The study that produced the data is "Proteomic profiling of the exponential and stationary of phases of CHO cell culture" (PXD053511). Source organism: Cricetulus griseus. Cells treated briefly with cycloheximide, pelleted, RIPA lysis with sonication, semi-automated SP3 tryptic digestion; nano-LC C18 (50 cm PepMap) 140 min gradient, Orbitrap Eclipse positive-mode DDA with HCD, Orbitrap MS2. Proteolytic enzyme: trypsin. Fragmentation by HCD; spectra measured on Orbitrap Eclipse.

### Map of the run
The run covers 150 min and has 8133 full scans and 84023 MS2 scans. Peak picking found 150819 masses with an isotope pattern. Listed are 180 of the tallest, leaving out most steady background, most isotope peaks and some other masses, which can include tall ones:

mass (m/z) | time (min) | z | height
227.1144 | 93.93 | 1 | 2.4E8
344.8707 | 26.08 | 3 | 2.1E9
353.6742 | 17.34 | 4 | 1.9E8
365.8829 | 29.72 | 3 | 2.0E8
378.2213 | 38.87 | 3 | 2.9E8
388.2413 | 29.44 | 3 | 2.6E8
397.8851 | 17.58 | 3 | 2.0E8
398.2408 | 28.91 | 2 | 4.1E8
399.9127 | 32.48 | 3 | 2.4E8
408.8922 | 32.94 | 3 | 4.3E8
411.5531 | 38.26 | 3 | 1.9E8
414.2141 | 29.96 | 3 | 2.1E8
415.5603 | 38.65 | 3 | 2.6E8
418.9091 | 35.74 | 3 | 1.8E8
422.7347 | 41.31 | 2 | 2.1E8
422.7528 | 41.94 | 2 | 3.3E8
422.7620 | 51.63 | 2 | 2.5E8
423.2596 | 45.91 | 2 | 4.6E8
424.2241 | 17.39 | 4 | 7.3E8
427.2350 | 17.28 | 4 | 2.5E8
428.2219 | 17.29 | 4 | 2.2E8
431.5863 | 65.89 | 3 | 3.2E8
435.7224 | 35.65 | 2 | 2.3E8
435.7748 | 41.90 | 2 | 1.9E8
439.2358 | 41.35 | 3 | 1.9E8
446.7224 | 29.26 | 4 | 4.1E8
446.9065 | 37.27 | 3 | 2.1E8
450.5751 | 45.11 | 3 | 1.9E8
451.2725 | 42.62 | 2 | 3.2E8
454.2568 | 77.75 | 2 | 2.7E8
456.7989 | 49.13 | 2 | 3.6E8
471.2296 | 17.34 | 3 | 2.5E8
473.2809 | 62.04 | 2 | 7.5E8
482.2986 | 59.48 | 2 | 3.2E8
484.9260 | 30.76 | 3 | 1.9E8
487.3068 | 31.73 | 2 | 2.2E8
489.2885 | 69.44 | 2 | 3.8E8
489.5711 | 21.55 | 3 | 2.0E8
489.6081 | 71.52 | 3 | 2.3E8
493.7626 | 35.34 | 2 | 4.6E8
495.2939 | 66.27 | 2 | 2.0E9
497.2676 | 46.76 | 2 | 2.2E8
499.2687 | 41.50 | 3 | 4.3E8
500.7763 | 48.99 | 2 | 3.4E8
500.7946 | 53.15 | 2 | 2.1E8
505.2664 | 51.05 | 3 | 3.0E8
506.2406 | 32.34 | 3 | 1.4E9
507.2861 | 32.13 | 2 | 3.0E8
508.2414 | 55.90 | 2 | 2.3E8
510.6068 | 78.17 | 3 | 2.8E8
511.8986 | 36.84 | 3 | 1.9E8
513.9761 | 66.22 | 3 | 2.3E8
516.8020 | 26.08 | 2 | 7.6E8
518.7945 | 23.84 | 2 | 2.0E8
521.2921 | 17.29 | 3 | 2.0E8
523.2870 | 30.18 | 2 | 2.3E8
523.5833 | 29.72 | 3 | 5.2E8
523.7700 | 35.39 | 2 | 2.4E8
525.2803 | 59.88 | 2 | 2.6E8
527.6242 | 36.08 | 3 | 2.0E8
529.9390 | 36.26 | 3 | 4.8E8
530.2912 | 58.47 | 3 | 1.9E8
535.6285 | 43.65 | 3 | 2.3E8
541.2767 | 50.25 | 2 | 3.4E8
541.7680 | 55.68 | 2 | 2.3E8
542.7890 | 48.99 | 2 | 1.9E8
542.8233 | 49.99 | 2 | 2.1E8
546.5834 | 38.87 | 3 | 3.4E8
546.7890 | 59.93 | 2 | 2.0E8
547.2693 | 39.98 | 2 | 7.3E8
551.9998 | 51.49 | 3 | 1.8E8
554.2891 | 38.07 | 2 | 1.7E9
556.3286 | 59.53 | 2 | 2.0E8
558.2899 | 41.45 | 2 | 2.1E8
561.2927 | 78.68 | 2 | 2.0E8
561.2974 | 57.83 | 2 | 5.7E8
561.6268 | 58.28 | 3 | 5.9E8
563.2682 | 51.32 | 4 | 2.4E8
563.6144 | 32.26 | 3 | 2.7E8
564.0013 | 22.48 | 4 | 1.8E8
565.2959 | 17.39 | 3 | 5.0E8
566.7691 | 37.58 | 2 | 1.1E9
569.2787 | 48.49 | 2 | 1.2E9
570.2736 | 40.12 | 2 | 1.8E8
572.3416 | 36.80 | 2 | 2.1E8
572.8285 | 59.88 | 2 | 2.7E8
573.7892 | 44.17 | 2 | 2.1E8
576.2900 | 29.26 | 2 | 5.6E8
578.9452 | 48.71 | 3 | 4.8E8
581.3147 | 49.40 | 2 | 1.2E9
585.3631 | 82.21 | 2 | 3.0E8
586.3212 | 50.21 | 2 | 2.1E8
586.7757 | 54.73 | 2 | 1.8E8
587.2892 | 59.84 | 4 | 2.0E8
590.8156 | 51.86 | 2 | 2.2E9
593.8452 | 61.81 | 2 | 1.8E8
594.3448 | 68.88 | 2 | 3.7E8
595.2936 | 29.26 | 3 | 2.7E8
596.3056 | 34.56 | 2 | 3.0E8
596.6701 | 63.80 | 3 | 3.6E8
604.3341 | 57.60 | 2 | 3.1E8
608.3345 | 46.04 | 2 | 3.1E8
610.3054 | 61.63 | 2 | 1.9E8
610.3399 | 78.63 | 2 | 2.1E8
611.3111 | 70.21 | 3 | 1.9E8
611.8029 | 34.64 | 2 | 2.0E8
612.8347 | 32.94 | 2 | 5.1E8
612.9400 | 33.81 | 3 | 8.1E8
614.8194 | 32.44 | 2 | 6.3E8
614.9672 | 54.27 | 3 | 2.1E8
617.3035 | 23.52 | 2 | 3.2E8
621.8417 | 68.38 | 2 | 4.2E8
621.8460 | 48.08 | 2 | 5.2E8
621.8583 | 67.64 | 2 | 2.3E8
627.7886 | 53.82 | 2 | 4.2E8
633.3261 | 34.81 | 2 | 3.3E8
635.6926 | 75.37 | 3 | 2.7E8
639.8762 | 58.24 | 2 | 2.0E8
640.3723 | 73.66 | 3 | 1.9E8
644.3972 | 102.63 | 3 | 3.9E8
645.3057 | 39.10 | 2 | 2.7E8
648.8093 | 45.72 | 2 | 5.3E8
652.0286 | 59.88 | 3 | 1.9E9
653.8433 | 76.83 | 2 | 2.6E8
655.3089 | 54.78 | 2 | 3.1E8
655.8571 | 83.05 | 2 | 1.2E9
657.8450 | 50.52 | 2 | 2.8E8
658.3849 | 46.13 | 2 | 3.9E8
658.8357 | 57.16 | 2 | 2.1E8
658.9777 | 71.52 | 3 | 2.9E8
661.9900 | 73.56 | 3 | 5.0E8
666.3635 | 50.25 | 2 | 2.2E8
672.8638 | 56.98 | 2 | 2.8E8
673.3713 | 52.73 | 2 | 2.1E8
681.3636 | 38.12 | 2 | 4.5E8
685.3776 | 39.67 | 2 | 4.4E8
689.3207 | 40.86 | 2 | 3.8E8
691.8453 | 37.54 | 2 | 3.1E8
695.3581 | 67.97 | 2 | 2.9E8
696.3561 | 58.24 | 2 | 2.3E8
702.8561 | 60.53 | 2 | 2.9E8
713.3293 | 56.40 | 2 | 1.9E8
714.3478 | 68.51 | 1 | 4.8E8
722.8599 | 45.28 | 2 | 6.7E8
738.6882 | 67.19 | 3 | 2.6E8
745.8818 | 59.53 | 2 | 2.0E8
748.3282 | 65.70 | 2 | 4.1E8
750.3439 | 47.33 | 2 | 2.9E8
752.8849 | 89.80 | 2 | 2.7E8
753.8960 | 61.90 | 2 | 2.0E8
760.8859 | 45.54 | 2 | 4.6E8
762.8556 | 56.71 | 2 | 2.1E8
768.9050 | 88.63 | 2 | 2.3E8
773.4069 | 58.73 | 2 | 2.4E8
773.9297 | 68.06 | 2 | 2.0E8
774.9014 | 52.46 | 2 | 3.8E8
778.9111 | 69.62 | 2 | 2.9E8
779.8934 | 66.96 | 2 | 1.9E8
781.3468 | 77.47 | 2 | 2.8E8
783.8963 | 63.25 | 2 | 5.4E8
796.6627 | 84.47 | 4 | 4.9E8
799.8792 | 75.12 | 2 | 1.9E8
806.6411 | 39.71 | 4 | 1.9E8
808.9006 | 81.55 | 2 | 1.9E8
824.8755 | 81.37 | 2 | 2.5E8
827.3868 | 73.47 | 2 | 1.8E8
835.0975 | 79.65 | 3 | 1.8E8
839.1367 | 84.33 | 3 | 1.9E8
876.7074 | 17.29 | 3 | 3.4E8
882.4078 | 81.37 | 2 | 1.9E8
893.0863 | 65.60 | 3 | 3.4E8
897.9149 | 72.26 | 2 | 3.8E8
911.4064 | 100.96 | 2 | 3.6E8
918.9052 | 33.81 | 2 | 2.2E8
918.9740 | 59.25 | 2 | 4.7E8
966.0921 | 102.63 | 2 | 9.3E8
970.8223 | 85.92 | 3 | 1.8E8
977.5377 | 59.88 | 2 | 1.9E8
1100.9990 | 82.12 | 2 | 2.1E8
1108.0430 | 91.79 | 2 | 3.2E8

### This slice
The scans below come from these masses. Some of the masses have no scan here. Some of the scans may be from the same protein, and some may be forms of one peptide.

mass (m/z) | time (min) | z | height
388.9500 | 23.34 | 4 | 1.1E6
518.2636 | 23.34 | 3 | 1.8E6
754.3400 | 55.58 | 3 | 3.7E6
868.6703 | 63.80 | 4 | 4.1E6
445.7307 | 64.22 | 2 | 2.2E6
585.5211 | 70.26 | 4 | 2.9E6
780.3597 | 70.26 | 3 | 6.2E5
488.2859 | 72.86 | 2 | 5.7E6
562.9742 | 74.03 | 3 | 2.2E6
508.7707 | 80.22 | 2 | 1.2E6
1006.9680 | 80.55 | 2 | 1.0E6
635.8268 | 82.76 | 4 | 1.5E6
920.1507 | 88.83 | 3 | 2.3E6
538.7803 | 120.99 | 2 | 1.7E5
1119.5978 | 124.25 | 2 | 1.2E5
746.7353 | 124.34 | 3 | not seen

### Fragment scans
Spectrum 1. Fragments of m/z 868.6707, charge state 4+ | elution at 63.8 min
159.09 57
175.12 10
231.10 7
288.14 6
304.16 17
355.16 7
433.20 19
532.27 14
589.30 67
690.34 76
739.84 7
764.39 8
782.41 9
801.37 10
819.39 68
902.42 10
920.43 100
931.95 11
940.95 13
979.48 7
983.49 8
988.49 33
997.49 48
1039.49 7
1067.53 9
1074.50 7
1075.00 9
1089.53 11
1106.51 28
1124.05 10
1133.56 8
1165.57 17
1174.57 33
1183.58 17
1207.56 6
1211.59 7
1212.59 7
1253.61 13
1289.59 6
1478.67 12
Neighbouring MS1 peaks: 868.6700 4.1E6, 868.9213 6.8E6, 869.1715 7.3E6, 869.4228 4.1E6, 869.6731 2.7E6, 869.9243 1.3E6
Peptide candidates:
1) EVKPGAAELGDSGLASSSHSLPSSTWTETGVEER, probability 99%
Peak assignments: 175.12 [y1]; 304.16 [y2]; 433.20 [y3]; 532.27 [y4]; 589.30 [y5]; 690.34 [y6]; 819.39 [y7]; 920.43 [y8]; 1106.51 [y9]; 1207.56 [y10]; 1478.67 [y13]; 739.84 [y13++]; 1074.50 [y20++]; 782.41 [b8]; 1067.53 [b11]; 1211.59 [b13]; 940.95 [b20++]; 997.49 [b21++]; 1089.53 [b23++]; 1183.58 [b25++]; 801.37 [y7-H2O]; 902.42 [y8-H2O]; 764.39 [b8-H2O]; 931.95 [b20-H2O++]; 988.49 [b21-H2O++]; 1124.05 [b24-H2O++]; 1174.57 [b25-H2O++]; 231.10 [int TE]; 288.14 [int TW]; 159.09 [imm W]; 1075.00 [y20++ isotope]; 1212.59 [b13 isotope]

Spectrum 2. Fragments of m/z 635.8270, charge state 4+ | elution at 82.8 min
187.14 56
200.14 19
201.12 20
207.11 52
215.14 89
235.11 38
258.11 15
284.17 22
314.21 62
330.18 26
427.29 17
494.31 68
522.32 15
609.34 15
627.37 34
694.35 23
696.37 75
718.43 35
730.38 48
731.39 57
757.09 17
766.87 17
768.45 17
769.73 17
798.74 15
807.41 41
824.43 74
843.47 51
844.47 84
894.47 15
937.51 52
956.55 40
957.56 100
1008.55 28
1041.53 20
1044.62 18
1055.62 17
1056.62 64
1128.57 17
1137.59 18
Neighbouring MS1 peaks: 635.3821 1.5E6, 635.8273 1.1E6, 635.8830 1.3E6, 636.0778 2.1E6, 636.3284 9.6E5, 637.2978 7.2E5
Peptide candidates:
1) FSLLSQHDISFQEALQSDPLHK, probability 99%
Peak assignments: 284.17 [y2]; 494.31 [y4]; 609.34 [y5]; 696.37 [y6]; 824.43 [y7]; 937.51 [y8]; 1008.55 [y9]; 1137.59 [y10]; 235.11 [b2]; 1041.53 [b9]; 1128.57 [b10]; 766.87 [b13++]; 807.41 [y7-NH3]; 330.18 [b3-H2O]; 207.11 [a2]; 314.21 [int SLL]

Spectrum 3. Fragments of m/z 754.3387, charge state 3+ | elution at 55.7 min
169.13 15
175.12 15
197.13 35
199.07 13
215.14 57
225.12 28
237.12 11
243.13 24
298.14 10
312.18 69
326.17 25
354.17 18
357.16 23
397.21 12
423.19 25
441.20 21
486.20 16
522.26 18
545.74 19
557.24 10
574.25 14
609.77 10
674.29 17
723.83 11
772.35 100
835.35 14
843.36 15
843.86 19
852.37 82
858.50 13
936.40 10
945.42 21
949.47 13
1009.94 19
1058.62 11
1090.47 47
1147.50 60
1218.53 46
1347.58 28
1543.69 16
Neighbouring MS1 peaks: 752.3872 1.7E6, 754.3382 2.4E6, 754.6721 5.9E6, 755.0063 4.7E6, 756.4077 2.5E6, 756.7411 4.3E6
Peptide candidates:
1) ELESVC(+57.02)PVEAGPGTC(+57.02)TFDHR, probability 99%
Peak assignments: 175.12 [y1]; 312.18 [y2]; 835.35 [y6]; 936.40 [y7]; 1090.47 [y9]; 545.74 [y9++]; 1147.50 [y10]; 574.25 [y10++]; 1218.53 [y11]; 609.77 [y11++]; 1347.58 [y12]; 674.29 [y12++]; 723.83 [y13++]; 1543.69 [y14]; 772.35 [y14++]; 852.37 [y15++]; 945.42 [y17++]; 1009.94 [y18++]; 243.13 [b2]; 843.36 [y15-H2O++]; 843.86 [y15-NH3++]; 225.12 [b2-H2O]; 354.17 [b3-H2O]; 441.20 [b4-H2O]; 215.14 [a2]; 169.13 [int PV-CO]; 197.13 [int PV]; 326.17 [int PVE]; 357.16 [int VC(+57.02)P]; 397.21 [int PVEA]; 486.20 [int C(+57.02)PVE]

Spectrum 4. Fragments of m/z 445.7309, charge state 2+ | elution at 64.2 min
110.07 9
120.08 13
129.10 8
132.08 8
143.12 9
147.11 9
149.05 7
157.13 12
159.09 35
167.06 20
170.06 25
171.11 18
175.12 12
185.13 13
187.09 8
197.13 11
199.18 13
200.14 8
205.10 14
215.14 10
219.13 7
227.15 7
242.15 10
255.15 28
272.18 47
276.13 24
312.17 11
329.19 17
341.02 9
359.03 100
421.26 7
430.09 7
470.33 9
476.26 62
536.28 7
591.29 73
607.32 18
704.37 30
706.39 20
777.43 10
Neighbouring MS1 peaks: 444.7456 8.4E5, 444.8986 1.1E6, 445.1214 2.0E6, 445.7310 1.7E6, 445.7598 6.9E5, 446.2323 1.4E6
Peptide candidates:
1) WIDFPGR, probability 99%
Peak assignments: 175.12 [y1]; 329.19 [y3]; 476.26 [y4]; 591.29 [y5]; 704.37 [y6]; 312.17 [y3-NH3]; 272.18 [a2]; 120.08 [imm F]; 159.09 [imm W]
Likely co-fragmented peptide: LAVADFVR [z=2] - 185.13 [b2]; 421.26 [y3]; 536.28 [y4]; 607.32 [y5]; 706.39 [y6]; 777.43 [y7]

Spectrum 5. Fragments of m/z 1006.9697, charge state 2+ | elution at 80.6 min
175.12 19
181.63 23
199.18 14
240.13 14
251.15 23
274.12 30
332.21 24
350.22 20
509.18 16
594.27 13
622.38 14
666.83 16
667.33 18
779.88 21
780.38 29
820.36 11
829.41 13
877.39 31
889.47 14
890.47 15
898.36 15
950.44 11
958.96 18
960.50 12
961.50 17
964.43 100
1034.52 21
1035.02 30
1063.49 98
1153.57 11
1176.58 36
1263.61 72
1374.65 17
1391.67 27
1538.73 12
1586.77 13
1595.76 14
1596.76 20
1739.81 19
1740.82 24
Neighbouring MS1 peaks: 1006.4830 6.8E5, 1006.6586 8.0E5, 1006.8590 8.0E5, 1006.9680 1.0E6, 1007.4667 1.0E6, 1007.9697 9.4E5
Peptide candidates:
1) STYIESSTKVYDDMAFR, probability 40%
2) PVDPHSRMQSTYSYGMR at M+1, probability 15%
3) something else, probability 45%
Peak assignments (best match): 175.12 [y1]; 594.27 [b5]; 1374.65 [b12]

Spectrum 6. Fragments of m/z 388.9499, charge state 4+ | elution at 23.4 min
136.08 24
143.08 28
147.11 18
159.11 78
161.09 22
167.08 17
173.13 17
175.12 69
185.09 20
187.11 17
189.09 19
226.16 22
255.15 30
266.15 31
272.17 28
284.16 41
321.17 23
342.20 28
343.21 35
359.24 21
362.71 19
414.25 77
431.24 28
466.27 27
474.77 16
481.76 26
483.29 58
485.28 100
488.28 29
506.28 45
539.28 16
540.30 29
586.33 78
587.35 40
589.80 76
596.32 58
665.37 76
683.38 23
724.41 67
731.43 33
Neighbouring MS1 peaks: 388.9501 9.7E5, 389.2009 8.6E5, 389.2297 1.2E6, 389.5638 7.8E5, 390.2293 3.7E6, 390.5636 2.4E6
Peptide candidates:
1) STSVTDTHHVELAR, probability 99%
Peak assignments: 175.12 [y1]; 359.24 [y3]; 488.28 [y4]; 587.35 [y5]; 724.41 [y6]; 362.71 [y6++]; 431.24 [y7++]; 481.76 [y8++]; 539.28 [y9++]; 589.80 [y10++]; 189.09 [b2]; 161.09 [a2]
Likely co-fragmented peptide: KAPSVPTAAAPR [z=3] - 272.17 [y2]; 343.21 [y3]; 414.25 [y4]; 483.29 [b5]; 485.28 [y5]; 586.33 [y6]; 683.38 [y7]

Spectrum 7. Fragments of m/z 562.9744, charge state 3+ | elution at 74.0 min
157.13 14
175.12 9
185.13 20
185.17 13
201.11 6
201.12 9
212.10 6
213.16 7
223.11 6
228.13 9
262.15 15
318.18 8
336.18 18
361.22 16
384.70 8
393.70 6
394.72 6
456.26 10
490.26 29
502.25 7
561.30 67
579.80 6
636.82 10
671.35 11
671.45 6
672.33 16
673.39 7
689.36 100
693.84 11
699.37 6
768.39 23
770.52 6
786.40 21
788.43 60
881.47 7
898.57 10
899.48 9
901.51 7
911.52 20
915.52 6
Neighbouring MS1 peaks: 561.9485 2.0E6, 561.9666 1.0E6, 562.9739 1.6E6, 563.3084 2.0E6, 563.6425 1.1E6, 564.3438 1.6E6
Peptide candidates:
1) LALSEANSLVQAEVSR, probability 99%
Peak assignments: 175.12 [y1]; 262.15 [y2]; 361.22 [y3]; 490.26 [y4]; 561.30 [y5]; 689.36 [y6]; 788.43 [y7]; 394.72 [y7++]; 901.51 [y8]; 185.13 [b2]; 699.37 [b7]; 786.40 [b8]; 899.48 [b9]; 671.35 [y6-H2O]; 672.33 [y6-NH3]; 336.18 [y6-H2O++]; 768.39 [b8-H2O]; 881.47 [b9-H2O]; 157.13 [a2]; 185.17 [int LV-CO]; 201.12 [int LS]; 213.16 [int LV]; 228.13 [int VQ]

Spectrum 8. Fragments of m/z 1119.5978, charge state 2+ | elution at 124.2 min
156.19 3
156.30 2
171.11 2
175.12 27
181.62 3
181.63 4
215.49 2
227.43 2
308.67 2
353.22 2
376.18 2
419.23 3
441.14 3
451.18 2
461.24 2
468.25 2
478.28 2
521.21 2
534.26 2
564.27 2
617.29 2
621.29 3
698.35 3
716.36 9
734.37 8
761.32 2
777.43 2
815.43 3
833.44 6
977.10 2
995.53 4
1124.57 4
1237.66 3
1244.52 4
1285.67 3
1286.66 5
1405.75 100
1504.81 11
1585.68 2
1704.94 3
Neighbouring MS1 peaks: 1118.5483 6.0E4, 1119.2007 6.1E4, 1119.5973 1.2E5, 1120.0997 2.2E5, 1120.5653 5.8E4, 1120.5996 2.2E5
Peptide candidates:
1) AVFTDSLVPALEAFGLEGVFR, probability 99%
Peak assignments: 175.12 [y1]; 478.28 [y4]; 777.43 [y7]; 995.53 [y9]; 1124.57 [y10]; 1237.66 [y11]; 1405.75 [y13]; 1504.81 [y14]; 1704.94 [y16]; 171.11 [b2]; 419.23 [b4]; 534.26 [b5]; 621.29 [b6]; 734.37 [b7]; 833.44 [b8]; 461.24 [y4-NH3]; 716.36 [b7-H2O]; 815.43 [b8-H2O]; 451.18 [int FTDS]

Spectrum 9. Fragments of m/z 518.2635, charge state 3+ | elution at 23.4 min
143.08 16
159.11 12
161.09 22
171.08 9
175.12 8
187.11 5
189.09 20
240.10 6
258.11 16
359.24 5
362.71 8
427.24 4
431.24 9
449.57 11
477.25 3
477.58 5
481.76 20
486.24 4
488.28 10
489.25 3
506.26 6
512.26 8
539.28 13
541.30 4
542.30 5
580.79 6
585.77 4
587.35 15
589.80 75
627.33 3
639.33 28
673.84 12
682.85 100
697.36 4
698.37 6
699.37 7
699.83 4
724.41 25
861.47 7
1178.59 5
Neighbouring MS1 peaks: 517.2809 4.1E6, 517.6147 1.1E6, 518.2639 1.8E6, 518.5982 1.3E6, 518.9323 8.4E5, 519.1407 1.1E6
The same neutral mass as scan 6, in a different charge state and at about the same time. Recurring here: that scan's y4, y5, y6, y6++, y7++, y8++, y9++ and y10++.
Peptide candidates:
1) STSVTDTHHVELAR, probability 99%
Peak assignments: 175.12 [y1]; 359.24 [y3]; 488.28 [y4]; 587.35 [y5]; 724.41 [y6]; 362.71 [y6++]; 861.47 [y7]; 431.24 [y7++]; 481.76 [y8++]; 539.28 [y9++]; 1178.59 [y10]; 589.80 [y10++]; 639.33 [y11++]; 682.85 [y12++]; 489.25 [y13+++]; 189.09 [b2]; 580.79 [y10-H2O++]; 673.84 [y12-H2O++]; 171.08 [b2-H2O]; 258.11 [b3-H2O]; 161.09 [a2]; 512.26 [prec-H2O+++]; 159.11 [int SV-CO]; 187.11 [int SV]

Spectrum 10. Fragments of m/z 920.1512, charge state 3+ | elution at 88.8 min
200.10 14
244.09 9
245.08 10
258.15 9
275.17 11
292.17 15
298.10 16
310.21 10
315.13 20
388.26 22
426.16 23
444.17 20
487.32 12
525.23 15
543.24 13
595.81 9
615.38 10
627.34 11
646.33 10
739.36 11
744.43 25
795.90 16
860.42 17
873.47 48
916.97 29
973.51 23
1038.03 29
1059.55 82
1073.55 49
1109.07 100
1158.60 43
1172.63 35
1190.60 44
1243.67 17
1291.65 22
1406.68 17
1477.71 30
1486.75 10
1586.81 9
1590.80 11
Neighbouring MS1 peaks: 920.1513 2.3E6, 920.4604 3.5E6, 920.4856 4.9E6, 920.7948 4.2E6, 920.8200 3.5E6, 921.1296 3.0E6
Peptide candidates:
1) YKPIVLTDDQVDQALWEEQVLQK, probability 99%
Peak assignments: 275.17 [y2]; 388.26 [y3]; 487.32 [y4]; 615.38 [y5]; 744.43 [y6]; 873.47 [y7]; 1059.55 [y8]; 1172.63 [y9]; 1243.67 [y10]; 1486.75 [y12]; 292.17 [b2]; 1586.81 [b14]; 258.15 [y2-NH3]; 310.21 [int PIV]; 315.13 [int DQA]
Likely co-fragmented peptide: EDAQVAAEILEIADTPSGDKTSLETR [z=3] - 245.08 [b2]; 444.17 [b4]; 543.24 [b5]; 1190.60 [y11]; 1291.65 [y12]; 1406.68 [y13]; 1477.71 [y14]; 1590.80 [y15]

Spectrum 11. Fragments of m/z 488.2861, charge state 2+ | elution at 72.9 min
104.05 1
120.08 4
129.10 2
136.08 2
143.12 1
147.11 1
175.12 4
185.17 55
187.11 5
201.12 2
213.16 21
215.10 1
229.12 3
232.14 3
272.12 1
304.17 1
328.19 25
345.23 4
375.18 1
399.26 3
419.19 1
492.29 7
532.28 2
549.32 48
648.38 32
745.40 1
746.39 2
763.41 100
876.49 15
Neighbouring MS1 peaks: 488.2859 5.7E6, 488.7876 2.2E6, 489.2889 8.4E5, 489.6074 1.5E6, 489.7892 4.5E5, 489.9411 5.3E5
Peptide candidates:
1) VLDVGFLGR, probability 99%
Peak assignments: 175.12 [y1]; 232.14 [y2]; 345.23 [y3]; 492.29 [y4]; 549.32 [y5]; 648.38 [y6]; 763.41 [y7]; 876.49 [y8]; 213.16 [b2]; 328.19 [b3]; 532.28 [y5-NH3]; 745.40 [y7-H2O]; 746.39 [y7-NH3]; 185.17 [a2]; 187.11 [int DV-CO]; 201.12 [int LD-CO]; 215.10 [int DV]; 229.12 [int LD]; 272.12 [int DVG]; 304.17 [int VGF]; 419.19 [int DVGF]; 120.08 [imm F]

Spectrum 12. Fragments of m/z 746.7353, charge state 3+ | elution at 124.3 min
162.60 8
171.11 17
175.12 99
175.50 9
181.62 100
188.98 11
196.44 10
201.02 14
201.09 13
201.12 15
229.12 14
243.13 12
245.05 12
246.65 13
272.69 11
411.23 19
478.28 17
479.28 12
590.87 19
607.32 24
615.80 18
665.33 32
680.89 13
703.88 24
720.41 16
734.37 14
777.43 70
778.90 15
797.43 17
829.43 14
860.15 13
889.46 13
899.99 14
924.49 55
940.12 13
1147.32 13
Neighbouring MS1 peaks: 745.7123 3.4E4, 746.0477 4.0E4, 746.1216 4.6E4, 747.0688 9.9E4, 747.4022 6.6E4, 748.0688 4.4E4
The same neutral mass as scan 8, in a different charge state and at about the same time. Shared peaks include scan 8's b2, b7, y1, y4 and y7.
Peptide candidates:
1) AVFTDSLVPALEAFGLEGVFR, probability 90%
Peak assignments: 175.12 [y1]; 478.28 [y4]; 607.32 [y5]; 720.41 [y6]; 777.43 [y7]; 924.49 [y8]; 171.11 [b2]; 734.37 [b7]; 411.23 [int PALE]

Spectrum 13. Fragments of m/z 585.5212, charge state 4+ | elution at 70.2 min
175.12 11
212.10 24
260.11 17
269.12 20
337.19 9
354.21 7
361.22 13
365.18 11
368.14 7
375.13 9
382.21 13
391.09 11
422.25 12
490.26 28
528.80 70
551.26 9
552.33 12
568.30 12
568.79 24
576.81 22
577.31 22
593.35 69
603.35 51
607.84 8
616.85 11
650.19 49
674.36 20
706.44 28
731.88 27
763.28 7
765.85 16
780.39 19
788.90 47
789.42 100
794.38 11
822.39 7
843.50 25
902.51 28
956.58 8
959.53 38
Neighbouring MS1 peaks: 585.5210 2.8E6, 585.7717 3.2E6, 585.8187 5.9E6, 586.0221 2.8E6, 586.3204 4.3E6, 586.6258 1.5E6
Peptide candidates:
1) MQDC(+57.02)DINDDEFLHLPAHLR, probability 99%
Peak assignments: 175.12 [y1]; 593.35 [y5]; 706.44 [y6]; 843.50 [y7]; 422.25 [y7++]; 956.58 [y8]; 552.33 [y9++]; 616.85 [y10++]; 674.36 [y11++]; 731.88 [y12++]; 788.90 [y13++]; 260.11 [b2]; 375.13 [b3]; 650.19 [b5]; 763.28 [b6]; 607.84 [y10-H2O++]; 780.39 [y13-NH3++]; 391.09 [int DC(+57.02)D]
Likely co-fragmented peptide: NPGLWLESVR [z=2] - 212.10 [b2]; 269.12 [b3]; 361.22 [y3]; 382.21 [b4]; 490.26 [y4]; 603.35 [y5]; 789.42 [y6]; 902.51 [y7]; 959.53 [y8]

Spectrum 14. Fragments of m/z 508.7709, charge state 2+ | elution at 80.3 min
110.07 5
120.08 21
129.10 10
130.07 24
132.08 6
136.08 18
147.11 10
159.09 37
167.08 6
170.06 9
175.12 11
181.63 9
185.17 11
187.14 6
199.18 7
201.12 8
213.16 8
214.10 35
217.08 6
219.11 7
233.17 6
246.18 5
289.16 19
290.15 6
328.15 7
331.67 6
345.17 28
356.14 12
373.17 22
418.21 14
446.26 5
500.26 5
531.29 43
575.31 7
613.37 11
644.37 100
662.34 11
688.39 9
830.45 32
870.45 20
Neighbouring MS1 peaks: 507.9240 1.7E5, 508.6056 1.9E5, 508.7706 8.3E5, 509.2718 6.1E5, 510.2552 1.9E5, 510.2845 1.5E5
Peptide candidates:
1) WWILENR, probability 99%
Peak assignments: 175.12 [y1]; 289.16 [y2]; 418.21 [y3]; 531.29 [y4]; 644.37 [y5]; 830.45 [y6]; 373.17 [b2]; 345.17 [a2]; 500.26 [prec-NH3++]; 159.09 [imm W]

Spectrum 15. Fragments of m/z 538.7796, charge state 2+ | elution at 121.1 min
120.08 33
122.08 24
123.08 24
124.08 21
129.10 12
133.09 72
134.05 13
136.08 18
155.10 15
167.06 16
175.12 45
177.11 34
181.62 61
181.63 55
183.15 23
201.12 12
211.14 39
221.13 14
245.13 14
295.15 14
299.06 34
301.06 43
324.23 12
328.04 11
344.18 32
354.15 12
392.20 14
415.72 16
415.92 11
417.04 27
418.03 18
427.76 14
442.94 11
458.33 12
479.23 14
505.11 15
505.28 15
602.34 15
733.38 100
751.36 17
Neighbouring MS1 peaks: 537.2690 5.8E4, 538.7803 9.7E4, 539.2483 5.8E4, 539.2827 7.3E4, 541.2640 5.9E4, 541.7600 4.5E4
Peptide candidates:
1) FPFIPMPLD, probability 98%
Peak assignments: 134.05 [y1]; 344.18 [y3]; 245.13 [b2]; 392.20 [b3]; 505.28 [b4]; 602.34 [b5]; 733.38 [b6]; 120.08 [imm F]

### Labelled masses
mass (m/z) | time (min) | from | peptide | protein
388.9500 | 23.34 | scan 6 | STSVTDTHHVELAR | Bckdk
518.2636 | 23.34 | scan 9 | STSVTDTHHVELAR | Bckdk
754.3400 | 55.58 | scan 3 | ELESVC(+57.02)PVEAGPGTC(+57.02)TFDHR | Pde12
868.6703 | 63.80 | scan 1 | EVKPGAAELGDSGLASSSHSLPSSTWTETGVEER | Pde12
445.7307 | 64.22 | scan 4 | WIDFPGR | Timm29
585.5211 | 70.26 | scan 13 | MQDC(+57.02)DINDDEFLHLPAHLR | Timm29
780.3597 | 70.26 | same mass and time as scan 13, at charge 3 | MQDC(+57.02)DINDDEFLHLPAHLR | Timm29
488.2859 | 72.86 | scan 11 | VLDVGFLGR | Timm29
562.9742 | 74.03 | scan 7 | LALSEANSLVQAEVSR | Timm29
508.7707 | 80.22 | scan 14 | WWILENR | Timm29
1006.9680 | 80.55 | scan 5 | STYIESSTKVYDDMAFR (only a guess) | Clptm1, if the peptide is right
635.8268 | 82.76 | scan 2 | FSLLSQHDISFQEALQSDPLHK | Pde12
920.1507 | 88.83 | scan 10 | YKPIVLTDDQVDQALWEEQVLQK | Timm29
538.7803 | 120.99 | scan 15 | FPFIPMPLD | Bckdk
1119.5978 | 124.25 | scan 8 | AVFTDSLVPALEAFGLEGVFR | Pde12
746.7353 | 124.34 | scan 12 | AVFTDSLVPALEAFGLEGVFR | Pde12

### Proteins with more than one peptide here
- Scans 1, 2, 3, 8 and 12: 4 peptides of 2',5'-phosphodiesterase 12 (Pde12, A0A8C2MTM5). These scans cover residues 199-232, 262-281, 354-374 and 390-411 of its 608 residues.
- Scans 4, 7, 10, 11, 13 and 14: 6 peptides of Mitochondrial import inner membrane translocase subunit Tim29 isoform X2 (Timm29, A0A9J7FSX0). These scans cover residues 174-215, 235-257 and 263-278 of its 278 residues.
- Scans 6, 9 and 15: 2 peptides of Protein-serine/threonine kinase (Bckdk, A0A3L7I1E7). These scans cover residues 31-44 and 262-270 of its 412 residues.